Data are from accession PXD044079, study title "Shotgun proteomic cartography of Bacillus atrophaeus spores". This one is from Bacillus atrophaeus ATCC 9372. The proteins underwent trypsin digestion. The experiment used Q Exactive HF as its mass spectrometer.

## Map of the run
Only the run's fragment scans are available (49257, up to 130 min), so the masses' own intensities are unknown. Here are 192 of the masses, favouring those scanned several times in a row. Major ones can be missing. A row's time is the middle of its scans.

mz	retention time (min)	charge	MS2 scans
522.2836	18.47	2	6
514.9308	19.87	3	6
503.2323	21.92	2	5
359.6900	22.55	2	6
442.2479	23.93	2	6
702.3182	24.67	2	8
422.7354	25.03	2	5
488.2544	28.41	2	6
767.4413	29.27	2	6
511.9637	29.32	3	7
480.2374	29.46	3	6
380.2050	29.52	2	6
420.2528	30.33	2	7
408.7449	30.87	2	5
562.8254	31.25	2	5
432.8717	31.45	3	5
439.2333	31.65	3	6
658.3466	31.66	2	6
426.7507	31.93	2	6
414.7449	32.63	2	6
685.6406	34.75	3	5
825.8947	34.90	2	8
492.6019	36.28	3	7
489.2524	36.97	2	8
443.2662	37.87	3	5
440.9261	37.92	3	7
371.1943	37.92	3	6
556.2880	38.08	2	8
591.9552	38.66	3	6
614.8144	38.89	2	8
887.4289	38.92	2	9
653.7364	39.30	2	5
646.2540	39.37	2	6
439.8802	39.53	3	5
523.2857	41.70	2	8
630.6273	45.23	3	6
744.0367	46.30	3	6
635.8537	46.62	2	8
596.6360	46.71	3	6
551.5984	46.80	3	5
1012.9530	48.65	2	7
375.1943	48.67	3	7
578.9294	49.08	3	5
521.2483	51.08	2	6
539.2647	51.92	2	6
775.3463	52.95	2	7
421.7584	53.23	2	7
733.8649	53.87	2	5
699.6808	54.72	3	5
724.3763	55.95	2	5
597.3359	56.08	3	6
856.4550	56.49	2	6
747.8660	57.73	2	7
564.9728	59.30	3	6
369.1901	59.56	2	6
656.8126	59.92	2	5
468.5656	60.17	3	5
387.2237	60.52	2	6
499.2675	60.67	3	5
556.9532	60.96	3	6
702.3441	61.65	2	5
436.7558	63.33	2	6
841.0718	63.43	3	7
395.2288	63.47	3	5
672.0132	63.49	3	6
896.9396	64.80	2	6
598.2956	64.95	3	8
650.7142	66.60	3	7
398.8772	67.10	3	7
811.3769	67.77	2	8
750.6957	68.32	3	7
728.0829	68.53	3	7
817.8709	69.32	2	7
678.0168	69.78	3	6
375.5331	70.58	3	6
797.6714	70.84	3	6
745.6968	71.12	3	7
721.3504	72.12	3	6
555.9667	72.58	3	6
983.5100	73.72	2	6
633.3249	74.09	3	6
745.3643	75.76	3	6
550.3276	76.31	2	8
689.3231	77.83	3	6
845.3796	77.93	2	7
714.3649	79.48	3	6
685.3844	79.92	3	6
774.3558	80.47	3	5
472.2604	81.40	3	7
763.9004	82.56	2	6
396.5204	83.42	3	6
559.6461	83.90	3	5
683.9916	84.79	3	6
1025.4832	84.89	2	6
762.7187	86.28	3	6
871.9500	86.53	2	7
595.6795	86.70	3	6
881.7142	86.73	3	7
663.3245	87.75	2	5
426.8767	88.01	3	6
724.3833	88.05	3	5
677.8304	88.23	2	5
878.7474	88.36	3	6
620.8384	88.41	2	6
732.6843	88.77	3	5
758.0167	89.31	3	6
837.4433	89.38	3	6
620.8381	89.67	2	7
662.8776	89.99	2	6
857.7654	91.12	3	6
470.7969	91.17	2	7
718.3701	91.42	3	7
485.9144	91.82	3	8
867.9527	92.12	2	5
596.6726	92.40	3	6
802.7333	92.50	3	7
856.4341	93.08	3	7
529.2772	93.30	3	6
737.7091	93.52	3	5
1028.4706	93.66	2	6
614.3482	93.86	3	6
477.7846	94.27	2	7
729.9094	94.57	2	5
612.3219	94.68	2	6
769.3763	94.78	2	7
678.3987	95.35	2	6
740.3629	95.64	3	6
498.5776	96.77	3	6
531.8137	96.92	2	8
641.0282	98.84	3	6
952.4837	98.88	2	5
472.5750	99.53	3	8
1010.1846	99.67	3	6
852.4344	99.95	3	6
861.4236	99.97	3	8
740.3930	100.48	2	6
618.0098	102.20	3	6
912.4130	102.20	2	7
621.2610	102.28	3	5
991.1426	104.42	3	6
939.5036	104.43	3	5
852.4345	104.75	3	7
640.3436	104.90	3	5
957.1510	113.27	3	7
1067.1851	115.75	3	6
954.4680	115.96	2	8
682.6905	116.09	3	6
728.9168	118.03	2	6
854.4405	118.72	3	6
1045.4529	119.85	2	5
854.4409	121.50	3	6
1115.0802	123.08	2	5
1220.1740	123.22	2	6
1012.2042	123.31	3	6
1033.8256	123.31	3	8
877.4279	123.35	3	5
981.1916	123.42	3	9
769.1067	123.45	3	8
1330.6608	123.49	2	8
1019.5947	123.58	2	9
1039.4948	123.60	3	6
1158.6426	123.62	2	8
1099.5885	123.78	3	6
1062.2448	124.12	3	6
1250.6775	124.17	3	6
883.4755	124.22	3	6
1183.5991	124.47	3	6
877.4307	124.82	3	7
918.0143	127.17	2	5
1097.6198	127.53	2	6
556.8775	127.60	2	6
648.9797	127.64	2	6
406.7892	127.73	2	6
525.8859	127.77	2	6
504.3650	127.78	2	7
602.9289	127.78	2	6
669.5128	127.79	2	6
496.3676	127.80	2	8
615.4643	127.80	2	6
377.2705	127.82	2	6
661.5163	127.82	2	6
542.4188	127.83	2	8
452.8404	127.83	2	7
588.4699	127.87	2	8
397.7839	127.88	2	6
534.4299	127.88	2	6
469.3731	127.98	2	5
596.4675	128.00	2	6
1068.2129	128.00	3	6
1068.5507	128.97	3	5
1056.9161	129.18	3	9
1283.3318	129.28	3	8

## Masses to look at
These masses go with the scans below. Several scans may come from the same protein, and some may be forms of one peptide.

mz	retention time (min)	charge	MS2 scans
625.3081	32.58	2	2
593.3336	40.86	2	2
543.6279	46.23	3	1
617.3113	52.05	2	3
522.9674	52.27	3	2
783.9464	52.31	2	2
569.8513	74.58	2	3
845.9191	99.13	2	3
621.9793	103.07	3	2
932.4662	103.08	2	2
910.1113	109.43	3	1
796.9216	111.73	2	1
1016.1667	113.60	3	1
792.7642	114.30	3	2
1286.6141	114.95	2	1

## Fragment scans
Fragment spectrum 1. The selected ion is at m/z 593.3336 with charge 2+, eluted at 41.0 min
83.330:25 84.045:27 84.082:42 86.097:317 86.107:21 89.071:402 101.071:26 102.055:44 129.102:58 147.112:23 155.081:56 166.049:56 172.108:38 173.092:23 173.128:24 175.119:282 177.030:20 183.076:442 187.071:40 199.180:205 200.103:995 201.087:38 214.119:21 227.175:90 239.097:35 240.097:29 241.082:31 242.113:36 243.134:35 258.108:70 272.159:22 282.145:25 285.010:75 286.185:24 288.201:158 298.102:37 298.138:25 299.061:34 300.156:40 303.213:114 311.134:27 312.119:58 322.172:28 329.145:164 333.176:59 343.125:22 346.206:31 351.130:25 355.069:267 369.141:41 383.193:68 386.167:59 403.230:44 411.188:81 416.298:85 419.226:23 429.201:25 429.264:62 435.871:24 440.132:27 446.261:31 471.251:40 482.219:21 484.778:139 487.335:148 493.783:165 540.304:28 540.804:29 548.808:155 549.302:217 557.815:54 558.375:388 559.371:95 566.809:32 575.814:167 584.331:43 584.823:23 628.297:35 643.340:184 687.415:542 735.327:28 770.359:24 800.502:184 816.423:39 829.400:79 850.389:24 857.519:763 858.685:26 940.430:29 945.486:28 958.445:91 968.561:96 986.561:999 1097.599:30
Best candidate: AQEGLEAAIKR
ID confidence: 99%
Annotated peaks: 84.045 = imm E-H2O | 84.082 = imm K-NH3 | 86.097 = imm L/I | 101.071 = imm Q | 102.055 = imm E | 172.108 = a2 | 173.092 = internal EA-CO | 175.119 = y1 | 183.076 = b2-NH3 | 187.071 = internal EG | 200.103 = b2 | 201.087 = internal EA | 240.097 = internal QE-H2O | 243.134 = internal LE | 258.108 = internal QE | 282.145 = internal EGL-H2O | 286.185 = y2-NH3 | 300.156 = internal EGL | 303.213 = y2 | 311.134 = b3-H2O | 312.119 = b3-NH3 | 329.145 = b3 | 369.141 = b4-NH3 | 386.167 = b4 | 416.298 = y3 | 429.201 = internal EGLE | 429.264 = y8^2+ | 482.219 = b5-NH3 | 484.778 = y9-H2O^2+ | 487.335 = y4 | 493.783 = y9^2+ | 548.808 = y10-H2O^2+ | 549.302 = y10-NH3^2+ | 557.815 = y10^2+ | 558.375 = y5 | 584.331 = p-H2O^2+ | 584.823 = p-NH3^2+ | 628.297 = b6 | 687.415 = y6 | 800.502 = y7 | 857.519 = y8 | 986.561 = y9 | 1097.599 = y10-NH3
Probable co-eluting peptide: LLEGEPAEQAK (2+), giving 147.112 = y1 | 227.175 = b2 | 346.206 = y3 | 643.340 = y6 | 829.400 = y8 | 958.445 = y9

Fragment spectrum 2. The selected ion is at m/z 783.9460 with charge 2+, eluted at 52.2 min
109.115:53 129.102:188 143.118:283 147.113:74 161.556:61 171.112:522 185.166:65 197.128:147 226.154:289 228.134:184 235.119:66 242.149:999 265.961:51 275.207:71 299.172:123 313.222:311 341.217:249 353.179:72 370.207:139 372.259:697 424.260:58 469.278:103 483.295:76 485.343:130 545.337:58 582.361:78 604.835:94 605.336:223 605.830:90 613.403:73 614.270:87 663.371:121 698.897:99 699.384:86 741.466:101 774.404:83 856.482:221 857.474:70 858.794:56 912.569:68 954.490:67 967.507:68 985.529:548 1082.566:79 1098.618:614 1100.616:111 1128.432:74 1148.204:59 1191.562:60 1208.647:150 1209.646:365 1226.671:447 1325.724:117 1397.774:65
Best candidate: VAAVQIEDQQLPKK
ID confidence: 99%
Annotated peaks: 129.102 = y1-H2O | 143.118 = a2 | 147.113 = y1 | 171.112 = b2 | 226.154 = internal PK | 228.134 = internal VQ | 242.149 = b3 | 275.207 = y2 | 299.172 = internal AVQ | 313.222 = a4 | 341.217 = b4 | 370.207 = internal QQL | 372.259 = y3 | 469.278 = b5 | 485.343 = y4 | 582.361 = b6 | 604.835 = y10-H2O^2+ | 605.336 = y10-NH3^2+ | 613.403 = y5 | 663.371 = y11^2+ | 698.897 = y12^2+ | 741.466 = y6 | 856.482 = y7 | 954.490 = b9 | 967.507 = y8-H2O | 985.529 = y8 | 1098.618 = y9 | 1208.647 = y10-H2O | 1209.646 = y10-NH3 | 1226.671 = y10 | 1325.724 = y11

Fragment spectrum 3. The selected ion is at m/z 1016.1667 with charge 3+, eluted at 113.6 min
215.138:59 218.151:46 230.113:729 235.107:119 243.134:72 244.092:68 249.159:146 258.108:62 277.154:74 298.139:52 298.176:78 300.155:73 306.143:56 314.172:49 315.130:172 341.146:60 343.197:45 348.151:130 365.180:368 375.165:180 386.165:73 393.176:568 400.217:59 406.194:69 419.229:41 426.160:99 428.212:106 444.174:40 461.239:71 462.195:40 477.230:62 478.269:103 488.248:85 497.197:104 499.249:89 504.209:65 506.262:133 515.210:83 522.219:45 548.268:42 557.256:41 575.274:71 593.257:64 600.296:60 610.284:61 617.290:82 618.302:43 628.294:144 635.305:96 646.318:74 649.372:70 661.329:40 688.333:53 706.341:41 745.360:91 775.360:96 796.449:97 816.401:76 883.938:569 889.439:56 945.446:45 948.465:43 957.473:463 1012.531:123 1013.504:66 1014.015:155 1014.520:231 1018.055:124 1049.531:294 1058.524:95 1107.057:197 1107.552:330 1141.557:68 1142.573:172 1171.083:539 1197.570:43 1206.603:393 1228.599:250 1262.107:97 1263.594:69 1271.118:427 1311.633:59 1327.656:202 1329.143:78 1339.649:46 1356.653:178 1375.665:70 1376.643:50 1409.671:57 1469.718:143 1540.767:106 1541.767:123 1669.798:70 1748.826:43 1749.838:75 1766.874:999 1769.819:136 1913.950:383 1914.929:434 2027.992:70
Best candidate: SAAYIEAGADAIFPEALQSESEFRQFAK
ID confidence: 99%
Annotated peaks: 215.138 = internal IE-CO | 218.151 = y2 | 230.113 = b3 | 235.107 = internal AY | 243.134 = internal IE | 244.092 = internal GAD | 249.159 = internal YI-CO | 258.108 = internal EAG | 277.154 = internal YI | 298.139 = internal PEA | 300.155 = internal DAI | 306.143 = internal AAY | 314.172 = internal IEA | 315.130 = internal AGAD | 365.180 = a4 | 375.165 = b4-H2O | 393.176 = b4 | 400.217 = internal ALQS | 406.194 = internal YIE | 419.229 = internal AAYI | 478.269 = a5 | 488.248 = b5-H2O | 506.262 = b5 | 617.290 = b6-H2O | 635.305 = b6 | 649.372 = y5 | 688.333 = b7-H2O | 706.341 = b7 | 745.360 = b8-H2O | 796.449 = y6 | 816.401 = b9-H2O | 883.938 = y15^2+ | 948.465 = y16-H2O^2+ | 957.473 = y16^2+ | 1012.531 = y8 | 1014.015 = y17^2+ | 1014.520 = y17^2+ iso1 | 1049.531 = y18^2+ | 1107.057 = y19^2+ | 1107.552 = y19^2+ iso1 | 1141.557 = y9 | 1142.573 = y20^2+ | 1171.083 = y21^2+ | 1197.570 = y22-H2O^2+ | 1206.603 = y22^2+ | 1228.599 = y10 | 1262.107 = y23-H2O^2+ | 1271.118 = y23^2+ | 1327.656 = y24^2+ | 1339.649 = y11-NH3 | 1356.653 = y11 | 1469.718 = y12 | 1540.767 = y13 | 1541.767 = y13 iso1 | 1669.798 = y14 | 1749.838 = y15-NH3 | 1766.874 = y15 | 1913.950 = y16

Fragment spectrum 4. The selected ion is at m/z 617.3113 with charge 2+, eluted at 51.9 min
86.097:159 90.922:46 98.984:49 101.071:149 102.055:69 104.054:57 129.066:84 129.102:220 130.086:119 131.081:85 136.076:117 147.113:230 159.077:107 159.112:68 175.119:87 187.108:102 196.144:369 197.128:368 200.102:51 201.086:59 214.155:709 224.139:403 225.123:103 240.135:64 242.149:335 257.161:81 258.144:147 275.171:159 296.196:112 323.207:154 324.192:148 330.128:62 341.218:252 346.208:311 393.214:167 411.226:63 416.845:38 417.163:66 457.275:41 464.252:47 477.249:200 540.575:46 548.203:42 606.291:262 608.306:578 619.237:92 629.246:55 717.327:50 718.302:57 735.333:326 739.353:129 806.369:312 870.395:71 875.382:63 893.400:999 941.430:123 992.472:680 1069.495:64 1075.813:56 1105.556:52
Best candidate: QLVSAEEMAQK
ID confidence: 99%
Annotated peaks: 86.097 = imm L/I | 101.071 = a1 | 102.055 = imm E | 104.054 = imm M | 129.102 = y1-H2O | 130.086 = y1-NH3 | 131.081 = internal SA-CO | 147.113 = y1 | 159.077 = internal SA | 159.112 = internal VS-CO | 187.108 = internal VS | 200.102 = internal AQ | 201.086 = internal AE | 214.155 = a2 | 224.139 = b2-H2O | 225.123 = b2-NH3 | 242.149 = b2 | 257.161 = y2-H2O | 258.144 = y2-NH3 | 275.171 = y2 | 323.207 = b3-H2O | 324.192 = b3-NH3 | 330.128 = internal AEE | 341.218 = b3 | 346.208 = y3 | 411.226 = b4-NH3 | 417.163 = internal SAEE | 477.249 = y4 | 606.291 = y5 | 608.306 = p-H2O^2+ | 717.327 = y6-H2O | 718.302 = y6-NH3 | 735.333 = y6 | 806.369 = y7 | 870.395 = b8-H2O | 893.400 = y8 | 941.430 = b9-H2O | 992.472 = y9 | 1069.495 = b10-H2O | 1105.556 = y10

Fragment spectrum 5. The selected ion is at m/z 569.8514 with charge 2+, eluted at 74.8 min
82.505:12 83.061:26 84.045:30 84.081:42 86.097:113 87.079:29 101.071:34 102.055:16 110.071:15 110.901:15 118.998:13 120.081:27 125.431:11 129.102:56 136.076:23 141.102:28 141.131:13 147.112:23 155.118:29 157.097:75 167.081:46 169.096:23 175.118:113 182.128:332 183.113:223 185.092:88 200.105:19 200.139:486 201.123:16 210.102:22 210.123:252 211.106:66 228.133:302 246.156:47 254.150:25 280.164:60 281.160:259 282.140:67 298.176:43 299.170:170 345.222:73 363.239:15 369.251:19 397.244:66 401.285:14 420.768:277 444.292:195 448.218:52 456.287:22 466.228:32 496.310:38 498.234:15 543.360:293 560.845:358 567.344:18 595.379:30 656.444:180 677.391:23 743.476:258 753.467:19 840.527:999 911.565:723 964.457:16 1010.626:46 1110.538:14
Best candidate: QVAPSLVVVAR
ID confidence: 99%
Annotated peaks: 84.045 = imm Q-NH3 | 86.097 = imm L/I | 101.071 = a1 | 141.102 = internal AP-CO | 157.097 = internal PS-CO | 167.081 = internal PS-H2O | 169.096 = internal AP | 175.118 = y1 | 183.113 = internal SL-H2O | 185.092 = internal PS | 200.139 = a2 | 201.123 = internal SL | 210.123 = b2-H2O | 211.106 = b2-NH3 | 228.133 = b2 | 246.156 = y2 | 280.164 = internal PSL-H2O | 281.160 = b3-H2O | 298.176 = internal PSL | 299.170 = b3 | 345.222 = y3 | 363.239 = y7-H2O^2+ | 369.251 = internal VVVA | 397.244 = internal PSLV | 420.768 = y8^2+ | 444.292 = y4 | 456.287 = y9^2+ | 466.228 = b5-NH3 | 496.310 = internal PSLVV | 543.360 = y5 | 560.845 = p-H2O^2+ | 595.379 = internal PSLVVV | 656.444 = y6 | 677.391 = b7-H2O | 743.476 = y7 | 840.527 = y8 | 911.565 = y9 | 1010.626 = y10

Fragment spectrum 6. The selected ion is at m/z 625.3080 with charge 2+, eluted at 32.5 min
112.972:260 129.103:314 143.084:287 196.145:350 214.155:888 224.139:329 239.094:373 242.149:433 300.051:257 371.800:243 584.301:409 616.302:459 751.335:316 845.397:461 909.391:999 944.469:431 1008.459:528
Against scan 4, the neutral mass is about 15.99 Da heavier. Shared peaks include scan 4's b2. Shifted by that mass: that scan's y6 to 751.335, y8 to 909.391, y9 to 1008.459.
Best candidate: QLVSAEEM[+15.9949]AQK
ID confidence: 90%
Annotated peaks: 129.103 = y1-H2O | 214.155 = a2 | 224.139 = b2-H2O | 242.149 = b2 | 616.302 = p-H2O^2+ | 751.335 = y6 | 845.397 = y8-CH4SO | 909.391 = y8 | 944.469 = y9-CH4SO | 1008.459 = y9

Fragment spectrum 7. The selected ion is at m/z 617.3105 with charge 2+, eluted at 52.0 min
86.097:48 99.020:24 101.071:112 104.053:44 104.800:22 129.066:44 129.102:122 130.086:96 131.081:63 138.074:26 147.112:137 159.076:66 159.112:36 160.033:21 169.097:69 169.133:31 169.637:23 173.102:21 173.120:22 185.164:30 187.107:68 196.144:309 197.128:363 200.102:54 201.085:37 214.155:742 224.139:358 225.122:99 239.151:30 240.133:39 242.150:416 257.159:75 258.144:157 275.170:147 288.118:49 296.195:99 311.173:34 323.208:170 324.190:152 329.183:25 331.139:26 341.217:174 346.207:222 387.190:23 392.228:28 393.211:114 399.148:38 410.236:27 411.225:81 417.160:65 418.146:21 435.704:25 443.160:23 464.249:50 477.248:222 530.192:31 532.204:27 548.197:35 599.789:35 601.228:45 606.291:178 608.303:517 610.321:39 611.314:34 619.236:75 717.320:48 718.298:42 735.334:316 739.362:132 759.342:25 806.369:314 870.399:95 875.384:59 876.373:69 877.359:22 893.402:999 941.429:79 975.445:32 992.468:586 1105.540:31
The same precursor as scan 4 and at about the same time. Shared peaks include scan 4's y2, y3, y4, y5, y6, y7, y8 and y9.
Best candidate: QLVSAEEMAQK
ID confidence: 99%
Annotated peaks: 86.097 = imm L/I | 101.071 = a1 | 104.053 = imm M | 129.102 = y1-H2O | 130.086 = y1-NH3 | 131.081 = internal SA-CO | 147.112 = y1 | 159.076 = internal SA | 159.112 = internal VS-CO | 169.097 = internal VS-H2O | 187.107 = internal VS | 200.102 = internal AQ | 201.085 = internal AE | 214.155 = a2 | 224.139 = b2-H2O | 225.122 = b2-NH3 | 242.150 = b2 | 257.159 = y2-H2O | 258.144 = y2-NH3 | 275.170 = y2 | 288.118 = internal SAE | 323.208 = b3-H2O | 324.190 = b3-NH3 | 329.183 = y3-NH3 | 341.217 = b3 | 346.207 = y3 | 410.236 = b4-H2O | 411.225 = b4-NH3 | 417.160 = internal SAEE | 477.248 = y4 | 606.291 = y5 | 608.303 = p-H2O^2+ | 610.321 = b6-H2O | 717.320 = y6-H2O | 718.298 = y6-NH3 | 735.334 = y6 | 739.362 = b7-H2O | 806.369 = y7 | 870.399 = b8-H2O | 875.384 = y8-H2O | 876.373 = y8-NH3 | 893.402 = y8 | 941.429 = b9-H2O | 975.445 = y9-NH3 | 992.468 = y9

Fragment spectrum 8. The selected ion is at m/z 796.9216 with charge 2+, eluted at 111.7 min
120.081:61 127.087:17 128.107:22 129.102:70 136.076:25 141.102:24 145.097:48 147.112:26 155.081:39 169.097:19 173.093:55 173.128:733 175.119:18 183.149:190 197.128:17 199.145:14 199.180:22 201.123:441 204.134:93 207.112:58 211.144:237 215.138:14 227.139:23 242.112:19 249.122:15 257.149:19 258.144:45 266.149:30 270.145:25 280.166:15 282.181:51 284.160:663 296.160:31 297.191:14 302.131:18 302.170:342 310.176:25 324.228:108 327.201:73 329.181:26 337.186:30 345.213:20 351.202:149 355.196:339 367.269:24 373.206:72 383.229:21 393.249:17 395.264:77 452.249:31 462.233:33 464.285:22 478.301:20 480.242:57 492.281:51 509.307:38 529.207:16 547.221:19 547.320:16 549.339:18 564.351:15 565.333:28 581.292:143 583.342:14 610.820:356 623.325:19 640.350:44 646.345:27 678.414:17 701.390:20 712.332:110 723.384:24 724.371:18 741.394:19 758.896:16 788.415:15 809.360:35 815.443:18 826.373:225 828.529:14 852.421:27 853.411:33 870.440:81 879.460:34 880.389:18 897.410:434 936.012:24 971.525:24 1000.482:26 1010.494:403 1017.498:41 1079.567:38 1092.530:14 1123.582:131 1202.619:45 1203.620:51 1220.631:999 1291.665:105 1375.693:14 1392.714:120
Best candidate: SITAPLLANMTEFGK
ID confidence: 99%
Annotated peaks: 120.081 = imm F | 129.102 = y1-H2O | 141.102 = internal AP-CO | 145.097 = internal TA-CO | 147.112 = y1 | 155.081 = internal TA-H2O | 169.097 = internal AP | 173.093 = internal TA | 173.128 = a2 | 183.149 = internal PL-CO | 197.128 = internal IT-H2O | 201.123 = b2 | 204.134 = y2 | 211.144 = internal PL | 215.138 = internal IT | 270.145 = internal TAP | 282.181 = internal APL | 284.160 = b3-H2O | 302.170 = b3 | 324.228 = internal PLL | 345.213 = a4 | 351.202 = y3 | 355.196 = b4-H2O | 373.206 = b4 | 383.229 = internal ITAP | 395.264 = internal APLL | 452.249 = b5-H2O | 462.233 = y4-H2O | 480.242 = y4 | 509.307 = internal PLLAN | 565.333 = b6-H2O | 581.292 = y5 | 583.342 = b6 | 610.820 = y11^2+ | 640.350 = internal PLLANM | 678.414 = b7-H2O | 712.332 = y6 | 826.373 = y7 | 880.389 = y8-NH3 | 897.410 = y8 | 1010.494 = y9 | 1123.582 = y10 | 1202.619 = y11-H2O | 1203.620 = y11-H2O iso1 | 1220.631 = y11 | 1291.665 = y12 | 1375.693 = y13-NH3 | 1392.714 = y13

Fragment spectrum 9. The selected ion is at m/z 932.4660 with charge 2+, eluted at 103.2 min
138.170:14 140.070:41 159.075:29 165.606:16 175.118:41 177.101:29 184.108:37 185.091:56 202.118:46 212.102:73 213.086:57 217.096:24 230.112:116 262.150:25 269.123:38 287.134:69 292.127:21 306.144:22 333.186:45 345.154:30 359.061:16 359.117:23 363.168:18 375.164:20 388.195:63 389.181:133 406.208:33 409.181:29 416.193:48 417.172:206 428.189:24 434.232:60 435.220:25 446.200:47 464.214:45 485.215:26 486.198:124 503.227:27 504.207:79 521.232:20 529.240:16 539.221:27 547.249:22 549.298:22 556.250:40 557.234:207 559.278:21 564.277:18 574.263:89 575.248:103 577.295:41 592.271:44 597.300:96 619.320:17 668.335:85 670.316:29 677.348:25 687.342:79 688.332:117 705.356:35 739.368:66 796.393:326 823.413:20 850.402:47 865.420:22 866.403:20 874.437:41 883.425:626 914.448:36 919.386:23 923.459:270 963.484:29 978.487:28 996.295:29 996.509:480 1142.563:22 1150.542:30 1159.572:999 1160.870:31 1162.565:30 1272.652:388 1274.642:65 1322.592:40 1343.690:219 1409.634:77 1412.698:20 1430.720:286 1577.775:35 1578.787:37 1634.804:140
Best candidate: QTGFSAIYLSGAAYTASR
ID confidence: 99%
Annotated peaks: 159.075 = internal TG | 175.118 = y1 | 202.118 = a2 | 212.102 = b2-H2O | 213.086 = b2-NH3 | 230.112 = b2 | 262.150 = y2 | 269.123 = b3-H2O | 287.134 = b3 | 292.127 = internal GFS | 306.144 = internal TGF | 333.186 = y3 | 363.168 = internal GFSA | 416.193 = b4-H2O | 417.172 = b4-NH3 | 434.232 = y4 | 435.220 = internal SAIY | 503.227 = b5-H2O | 504.207 = b5-NH3 | 521.232 = b5 | 564.277 = a6 | 574.263 = b6-H2O | 575.248 = b6-NH3 | 592.271 = b6 | 597.300 = y5 | 668.335 = y6 | 687.342 = b7-H2O | 688.332 = b7-NH3 | 705.356 = b7 | 739.368 = y7 | 796.393 = y8 | 850.402 = b8-H2O | 865.420 = y9-H2O | 866.403 = y9-NH3 | 883.425 = y9 | 923.459 = p-H2O^2+ | 963.484 = b9-H2O | 996.509 = y10 | 1159.572 = y11 | 1272.652 = y12 | 1343.690 = y13 | 1634.804 = y16

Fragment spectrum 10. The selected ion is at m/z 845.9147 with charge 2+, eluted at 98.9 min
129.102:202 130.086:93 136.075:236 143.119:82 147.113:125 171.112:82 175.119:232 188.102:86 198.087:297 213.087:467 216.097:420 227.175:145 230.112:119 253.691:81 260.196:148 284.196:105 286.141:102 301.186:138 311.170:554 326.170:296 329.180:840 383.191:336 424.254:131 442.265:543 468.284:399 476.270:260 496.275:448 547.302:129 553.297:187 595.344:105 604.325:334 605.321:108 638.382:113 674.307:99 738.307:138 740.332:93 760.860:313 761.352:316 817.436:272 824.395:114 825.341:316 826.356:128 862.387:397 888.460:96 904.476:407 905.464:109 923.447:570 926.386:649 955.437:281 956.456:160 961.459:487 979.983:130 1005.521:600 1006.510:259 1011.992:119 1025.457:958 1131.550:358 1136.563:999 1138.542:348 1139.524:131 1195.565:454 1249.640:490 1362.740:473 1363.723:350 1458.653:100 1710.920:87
Best candidate: GLPDLGIVTSSEM[+15.9949]AER
ID confidence: 90%
Annotated peaks: 143.119 = a2 | 171.112 = b2 | 175.119 = y1 | 284.196 = internal LGI | 286.141 = internal DLG | 326.170 = internal LPD | 383.191 = b4 | 468.284 = a5 | 496.275 = b5 | 553.297 = b6 | 595.344 = internal PDLGIV | 674.307 = y6-CH4SO | 738.307 = y6 | 760.860 = y14^2+ | 825.341 = y7 | 862.387 = y8-CH4SO | 926.386 = y8 | 961.459 = y9-CH4SO | 1025.457 = y9 | 1138.542 = y10 | 1195.565 = y11

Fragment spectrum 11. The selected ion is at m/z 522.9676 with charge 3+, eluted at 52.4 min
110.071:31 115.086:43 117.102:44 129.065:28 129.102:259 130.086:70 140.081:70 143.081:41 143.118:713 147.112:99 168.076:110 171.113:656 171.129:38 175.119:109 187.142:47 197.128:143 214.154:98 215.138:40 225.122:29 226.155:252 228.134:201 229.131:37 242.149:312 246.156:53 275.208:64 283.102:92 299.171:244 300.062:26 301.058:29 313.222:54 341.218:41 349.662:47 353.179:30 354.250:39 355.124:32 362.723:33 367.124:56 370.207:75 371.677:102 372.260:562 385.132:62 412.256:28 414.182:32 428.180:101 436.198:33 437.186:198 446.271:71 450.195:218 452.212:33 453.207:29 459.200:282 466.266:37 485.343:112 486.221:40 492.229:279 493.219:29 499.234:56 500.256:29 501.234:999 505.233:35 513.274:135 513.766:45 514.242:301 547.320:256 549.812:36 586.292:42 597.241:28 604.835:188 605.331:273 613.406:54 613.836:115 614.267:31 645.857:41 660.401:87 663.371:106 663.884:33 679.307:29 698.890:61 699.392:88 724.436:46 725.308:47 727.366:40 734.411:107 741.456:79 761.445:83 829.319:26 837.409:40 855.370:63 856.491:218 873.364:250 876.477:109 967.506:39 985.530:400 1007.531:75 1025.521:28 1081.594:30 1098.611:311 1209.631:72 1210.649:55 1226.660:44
The same neutral mass as scan 2, in a different charge state and at about the same time. The peaks in common include scan 2's y5, y6, y7, y8, y9, y10, y11^2+ and y12^2+.
Best candidate: VAAVQIEDQQLPKK
ID confidence: 99%
Annotated peaks: 115.086 = internal AA-CO | 129.102 = y1-H2O | 130.086 = y1-NH3 | 143.081 = internal AA | 143.118 = a2 | 147.112 = y1 | 171.113 = b2 | 214.154 = a3 | 226.155 = internal PK | 228.134 = internal VQ | 242.149 = b3 | 275.208 = y2 | 299.171 = internal AVQ | 313.222 = a4 | 341.218 = b4 | 354.250 = y3-H2O | 362.723 = y6-NH3^2+ | 370.207 = internal QQL | 372.260 = y3 | 412.256 = internal AVQI | 466.266 = y12^3+ | 485.343 = y4 | 486.221 = internal QIED | 549.812 = y9^2+ | 604.835 = y10-H2O^2+ | 605.331 = y10-NH3^2+ | 613.406 = y5 | 613.836 = y10^2+ | 663.371 = y11^2+ | 698.890 = y12^2+ | 699.392 = y12^2+ iso1 | 724.436 = y6-NH3 | 734.411 = y13^2+ | 741.456 = y6 | 856.491 = y7 | 985.530 = y8 | 1081.594 = y9-NH3 | 1098.611 = y9 | 1209.631 = y10-NH3 | 1226.660 = y10

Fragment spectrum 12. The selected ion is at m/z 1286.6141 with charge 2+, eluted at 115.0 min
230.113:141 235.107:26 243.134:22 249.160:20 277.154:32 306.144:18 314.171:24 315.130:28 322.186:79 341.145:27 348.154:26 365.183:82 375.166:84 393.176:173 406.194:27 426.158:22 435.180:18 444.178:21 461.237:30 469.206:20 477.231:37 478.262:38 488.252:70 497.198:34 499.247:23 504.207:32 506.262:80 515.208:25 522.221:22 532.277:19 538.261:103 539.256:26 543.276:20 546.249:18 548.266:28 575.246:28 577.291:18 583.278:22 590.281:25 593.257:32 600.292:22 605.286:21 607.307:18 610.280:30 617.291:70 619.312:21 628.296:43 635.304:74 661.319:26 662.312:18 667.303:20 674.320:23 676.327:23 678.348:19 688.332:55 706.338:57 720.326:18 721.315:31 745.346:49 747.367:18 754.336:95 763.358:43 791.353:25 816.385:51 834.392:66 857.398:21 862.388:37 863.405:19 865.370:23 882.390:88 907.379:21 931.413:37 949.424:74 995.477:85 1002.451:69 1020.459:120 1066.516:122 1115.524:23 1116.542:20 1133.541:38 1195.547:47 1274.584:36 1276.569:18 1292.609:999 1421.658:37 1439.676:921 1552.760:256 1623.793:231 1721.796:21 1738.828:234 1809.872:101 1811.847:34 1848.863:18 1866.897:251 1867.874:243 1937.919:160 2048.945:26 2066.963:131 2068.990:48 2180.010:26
Compared with scan 3, this peptide measures about 474.26 Da lighter. The peaks in common include that scan's b3, b4, b5, b6 and b7. Moved by the same mass: scan 3's y6 to 322.186 (y2 here), y8 to 538.261 (y4 here), y9 to 667.303 (y5 here), y10 to 754.336 (y6 here), y11 to 882.390 (y7 here).
Best candidate: SAAYIEAGADAIFPEALQSESEFR
ID confidence: 99%
Annotated peaks: 230.113 = b3 | 235.107 = internal AY | 243.134 = internal IE | 249.160 = internal YI-CO | 277.154 = internal YI | 306.144 = internal AAY | 314.171 = internal IEA | 315.130 = internal AGAD | 322.186 = y2 | 365.183 = a4 | 375.166 = b4-H2O | 393.176 = b4 | 406.194 = internal YIE | 477.231 = internal AYIE | 478.262 = a5 | 488.252 = b5-H2O | 506.262 = b5 | 538.261 = y4 | 607.307 = a6 | 617.291 = b6-H2O | 635.304 = b6 | 667.303 = y5 | 678.348 = a7 | 688.332 = b7-H2O | 706.338 = b7 | 745.346 = b8-H2O | 754.336 = y6 | 763.358 = b8 | 816.385 = b9-H2O | 834.392 = b9 | 865.370 = y7-NH3 | 882.390 = y7 | 931.413 = b10-H2O | 949.424 = b10 | 995.477 = y8 | 1002.451 = b11-H2O | 1020.459 = b11 | 1066.516 = y9 | 1115.524 = b12-H2O | 1133.541 = b12 | 1195.547 = y10 | 1274.584 = y11-H2O | 1292.609 = y11 | 1421.658 = y12-H2O | 1439.676 = y12 | 1552.760 = y13 | 1623.793 = y14 | 1721.796 = y15-NH3 | 1738.828 = y15 | 1809.872 = y16 | 1848.863 = y17-H2O | 1866.897 = y17 | 1937.919 = y18 | 2048.945 = y19-H2O | 2066.963 = y19

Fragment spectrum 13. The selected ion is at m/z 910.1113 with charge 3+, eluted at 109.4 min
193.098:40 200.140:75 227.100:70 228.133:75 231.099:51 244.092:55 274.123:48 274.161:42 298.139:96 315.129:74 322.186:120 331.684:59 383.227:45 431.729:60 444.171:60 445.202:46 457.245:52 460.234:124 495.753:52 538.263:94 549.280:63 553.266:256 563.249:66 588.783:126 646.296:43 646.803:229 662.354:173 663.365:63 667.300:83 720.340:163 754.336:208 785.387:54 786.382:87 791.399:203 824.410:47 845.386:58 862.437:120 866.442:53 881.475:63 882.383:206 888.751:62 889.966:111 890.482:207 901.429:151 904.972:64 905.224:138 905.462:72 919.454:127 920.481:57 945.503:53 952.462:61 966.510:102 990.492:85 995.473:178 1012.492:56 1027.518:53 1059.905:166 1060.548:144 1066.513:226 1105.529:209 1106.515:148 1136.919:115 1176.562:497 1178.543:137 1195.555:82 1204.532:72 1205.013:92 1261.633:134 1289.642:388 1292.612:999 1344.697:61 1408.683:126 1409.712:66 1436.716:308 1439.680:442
Against scan 12, this peptide measures about 156.10 Da heavier. Shared peaks include scan 12's y5, y6, y7, y8, y9, y10, y11 and y12. Shifted by that mass: that scan's b4 to 549.280 (b5 here), b5 to 662.354 (b6 here), b6 to 791.399 (b7 here), b7 to 862.437 (b8 here), b8 to 919.454 (b9 here).
Best candidate: RSAAYIEAGADAIFPEALQSESEFR
ID confidence: 99%
Annotated peaks: 227.100 = internal PE | 244.092 = internal GAD | 298.139 = internal PEA | 315.129 = internal AGAD | 322.186 = y2 | 331.684 = b6^2+ | 431.729 = b8^2+ | 460.234 = b9^2+ | 495.753 = b10^2+ | 538.263 = y4 | 549.280 = b5 | 553.266 = b11^2+ | 588.783 = b12^2+ | 646.803 = y11^2+ | 662.354 = b6 | 667.300 = y5 | 720.340 = y12^2+ | 754.336 = y6 | 791.399 = b7 | 862.437 = b8 | 882.383 = y7 | 919.454 = b9 | 990.492 = b10 | 995.473 = y8 | 1066.513 = y9 | 1105.529 = b11 | 1176.562 = b12 | 1178.543 = y10-NH3 | 1195.555 = y10 | 1289.642 = b13 | 1292.612 = y11 | 1436.716 = b14 | 1439.680 = y12

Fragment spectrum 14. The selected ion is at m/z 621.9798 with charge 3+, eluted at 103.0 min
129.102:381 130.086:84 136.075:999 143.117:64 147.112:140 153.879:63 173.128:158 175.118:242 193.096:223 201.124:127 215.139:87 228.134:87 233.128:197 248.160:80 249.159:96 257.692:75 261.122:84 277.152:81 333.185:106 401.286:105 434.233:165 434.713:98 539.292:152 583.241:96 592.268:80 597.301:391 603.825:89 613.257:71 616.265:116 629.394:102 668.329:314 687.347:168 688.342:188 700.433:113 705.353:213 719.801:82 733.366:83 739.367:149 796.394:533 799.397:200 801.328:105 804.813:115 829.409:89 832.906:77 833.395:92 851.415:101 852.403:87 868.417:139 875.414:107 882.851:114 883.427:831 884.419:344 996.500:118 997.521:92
The same neutral mass as scan 9, in a different charge state and at about the same time. Recurring here: scan 9's y3, y4, y5, y6, y7, y8, y9 and y10.
Best candidate: QTGFSAIYLSGAAYTASR
ID confidence: 99%
Annotated peaks: 136.075 = imm Y | 173.128 = internal LS-CO | 175.118 = y1 | 201.124 = internal LS | 249.159 = internal IY-CO | 277.152 = internal IY | 333.185 = y3 | 434.233 = y4 | 592.268 = b6 | 597.301 = y5 | 668.329 = y6 | 687.347 = b7-H2O | 688.342 = b7-NH3 | 705.353 = b7 | 739.367 = y7 | 796.394 = y8 | 868.417 = b8 | 883.427 = y9 | 996.500 = y10

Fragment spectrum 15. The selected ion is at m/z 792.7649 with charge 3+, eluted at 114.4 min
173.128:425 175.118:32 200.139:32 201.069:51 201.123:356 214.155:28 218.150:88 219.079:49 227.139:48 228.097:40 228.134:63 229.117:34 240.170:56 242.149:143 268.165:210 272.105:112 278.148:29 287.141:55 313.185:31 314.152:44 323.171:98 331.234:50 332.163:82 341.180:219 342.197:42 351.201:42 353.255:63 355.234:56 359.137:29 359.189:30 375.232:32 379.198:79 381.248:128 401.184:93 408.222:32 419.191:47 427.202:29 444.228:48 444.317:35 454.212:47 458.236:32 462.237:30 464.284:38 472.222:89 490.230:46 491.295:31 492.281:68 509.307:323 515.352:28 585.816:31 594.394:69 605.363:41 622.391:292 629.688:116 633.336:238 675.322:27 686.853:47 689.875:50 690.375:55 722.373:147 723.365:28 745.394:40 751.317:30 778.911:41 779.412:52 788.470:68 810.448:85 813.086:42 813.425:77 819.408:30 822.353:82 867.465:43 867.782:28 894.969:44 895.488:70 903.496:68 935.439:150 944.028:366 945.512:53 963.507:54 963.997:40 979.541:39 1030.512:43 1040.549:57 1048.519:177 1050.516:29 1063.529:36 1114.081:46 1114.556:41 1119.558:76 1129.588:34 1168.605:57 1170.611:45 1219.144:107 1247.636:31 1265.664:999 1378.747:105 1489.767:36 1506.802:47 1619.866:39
Best candidate: SLMSAPGILQIPGAHDAMAALIAK
ID confidence: 99%
Annotated peaks: 173.128 = a2 | 200.139 = y2-H2O | 201.069 = internal MS-H2O | 201.123 = b2 | 214.155 = internal LQ-CO | 218.150 = y2 | 219.079 = internal MS | 242.149 = internal LQ | 268.165 = internal PGI | 314.152 = b3-H2O | 331.234 = y3 | 332.163 = b3 | 355.234 = internal ILQ | 381.248 = internal PGIL | 401.184 = b4-H2O | 419.191 = b4 | 444.317 = y4 | 462.237 = a5 | 472.222 = b5-H2O | 490.230 = b5 | 509.307 = internal PGILQ | 515.352 = y5 | 622.391 = internal PGILQI | 633.336 = y13^2+ | 689.875 = y14^2+ | 690.375 = y14^2+ iso1 | 745.394 = y15-NH3^2+ | 788.470 = y8 | 810.448 = y16^2+ | 895.488 = y18^2+ | 903.496 = y9 | 944.028 = y19^2+ | 979.541 = y20^2+ | 1040.549 = y10 | 1168.605 = y12 | 1247.636 = y13-H2O | 1265.664 = y13 | 1378.747 = y14 | 1489.767 = y15-NH3 | 1506.802 = y15 | 1619.866 = y16

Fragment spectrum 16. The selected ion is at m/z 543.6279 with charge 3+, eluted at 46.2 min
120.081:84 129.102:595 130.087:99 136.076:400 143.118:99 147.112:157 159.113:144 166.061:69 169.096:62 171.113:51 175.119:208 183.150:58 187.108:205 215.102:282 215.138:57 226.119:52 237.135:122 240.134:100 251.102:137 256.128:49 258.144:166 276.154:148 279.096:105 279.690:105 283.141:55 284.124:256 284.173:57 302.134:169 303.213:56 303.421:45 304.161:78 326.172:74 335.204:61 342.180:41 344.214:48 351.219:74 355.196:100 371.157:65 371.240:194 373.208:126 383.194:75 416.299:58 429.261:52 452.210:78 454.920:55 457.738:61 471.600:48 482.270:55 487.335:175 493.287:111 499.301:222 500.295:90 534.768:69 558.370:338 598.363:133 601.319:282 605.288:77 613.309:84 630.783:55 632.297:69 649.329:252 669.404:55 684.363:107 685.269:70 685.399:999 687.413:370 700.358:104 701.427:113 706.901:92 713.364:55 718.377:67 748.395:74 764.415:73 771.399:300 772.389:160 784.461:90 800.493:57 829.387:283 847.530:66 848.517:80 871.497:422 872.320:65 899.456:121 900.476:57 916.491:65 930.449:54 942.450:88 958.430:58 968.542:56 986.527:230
Relative to scan 1, the neutral mass is about 443.21 Da heavier. The peaks in common include scan 1's y1, y2, y3, y4, y5, y6, y7 and y8^2+. Moved by the same mass: that scan's b4 to 829.387 (b8 here).
Best candidate: TDARAQEGLEAAIKR
ID confidence: 99%
Annotated peaks: 175.119 = y1 | 279.690 = y5^2+ | 303.213 = y2 | 335.204 = y6-H2O^2+ | 344.214 = y6^2+ | 416.299 = y3 | 429.261 = y8^2+ | 471.600 = y13^3+ | 487.335 = y4 | 558.370 = y5 | 669.404 = y6-H2O | 687.413 = y6 | 706.901 = y13^2+ | 764.415 = y14^2+ | 800.493 = y7 | 829.387 = b8 | 942.450 = b9 | 968.542 = y9-H2O
Probable co-eluting peptide: VDSVSVQPVR (2+), giving 215.102 = b2 | 302.134 = b3 | 371.240 = y3 | 499.301 = y4 | 598.363 = y5 | 685.399 = y6 | 784.461 = y7 | 871.497 = y8 | 986.527 = y9

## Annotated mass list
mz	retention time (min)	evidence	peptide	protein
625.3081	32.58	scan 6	QLVSAEEM[+15.9949]AQK	Methylisocitrate lyase (A0ABM5LYM6)
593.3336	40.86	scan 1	AQEGLEAAIKR	Methylisocitrate lyase (A0ABM5LYM6)
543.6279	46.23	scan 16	TDARAQEGLEAAIKR	Methylisocitrate lyase (A0ABM5LYM6)
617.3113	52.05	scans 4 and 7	QLVSAEEMAQK	Methylisocitrate lyase (A0ABM5LYM6)
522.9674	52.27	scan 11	VAAVQIEDQQLPKK	Methylisocitrate lyase (A0ABM5LYM6)
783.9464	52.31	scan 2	VAAVQIEDQQLPKK	Methylisocitrate lyase (A0ABM5LYM6)
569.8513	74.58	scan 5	QVAPSLVVVAR	Methylisocitrate lyase (A0ABM5LYM6)
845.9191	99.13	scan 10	GLPDLGIVTSSEM[+15.9949]AER	Methylisocitrate lyase (A0ABM5LYM6)
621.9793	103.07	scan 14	QTGFSAIYLSGAAYTASR	Methylisocitrate lyase (A0ABM5LYM6)
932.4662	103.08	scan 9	QTGFSAIYLSGAAYTASR	Methylisocitrate lyase (A0ABM5LYM6)
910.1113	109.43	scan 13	RSAAYIEAGADAIFPEALQSESEFR	Methylisocitrate lyase (A0ABM5LYM6)
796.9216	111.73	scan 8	SITAPLLANMTEFGK	Methylisocitrate lyase (A0ABM5LYM6)
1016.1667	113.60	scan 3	SAAYIEAGADAIFPEALQSESEFRQFAK	Methylisocitrate lyase (A0ABM5LYM6)
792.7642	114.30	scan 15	SLMSAPGILQIPGAHDAMAALIAK	Methylisocitrate lyase (A0ABM5LYM6)
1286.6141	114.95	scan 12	SAAYIEAGADAIFPEALQSESEFR	Methylisocitrate lyase (A0ABM5LYM6)

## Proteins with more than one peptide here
- Scans 1, 2, 3, 4, 5, 6, 7, 8, 9, 10, 11, 12, 13, 14, 15 and 16: 12 peptides of Methylisocitrate lyase (BATR1942_10365, A0ABM5LYM6). These scans cover residues 20-77, 115-128, 136-146 and 152-220 of its 301 residues.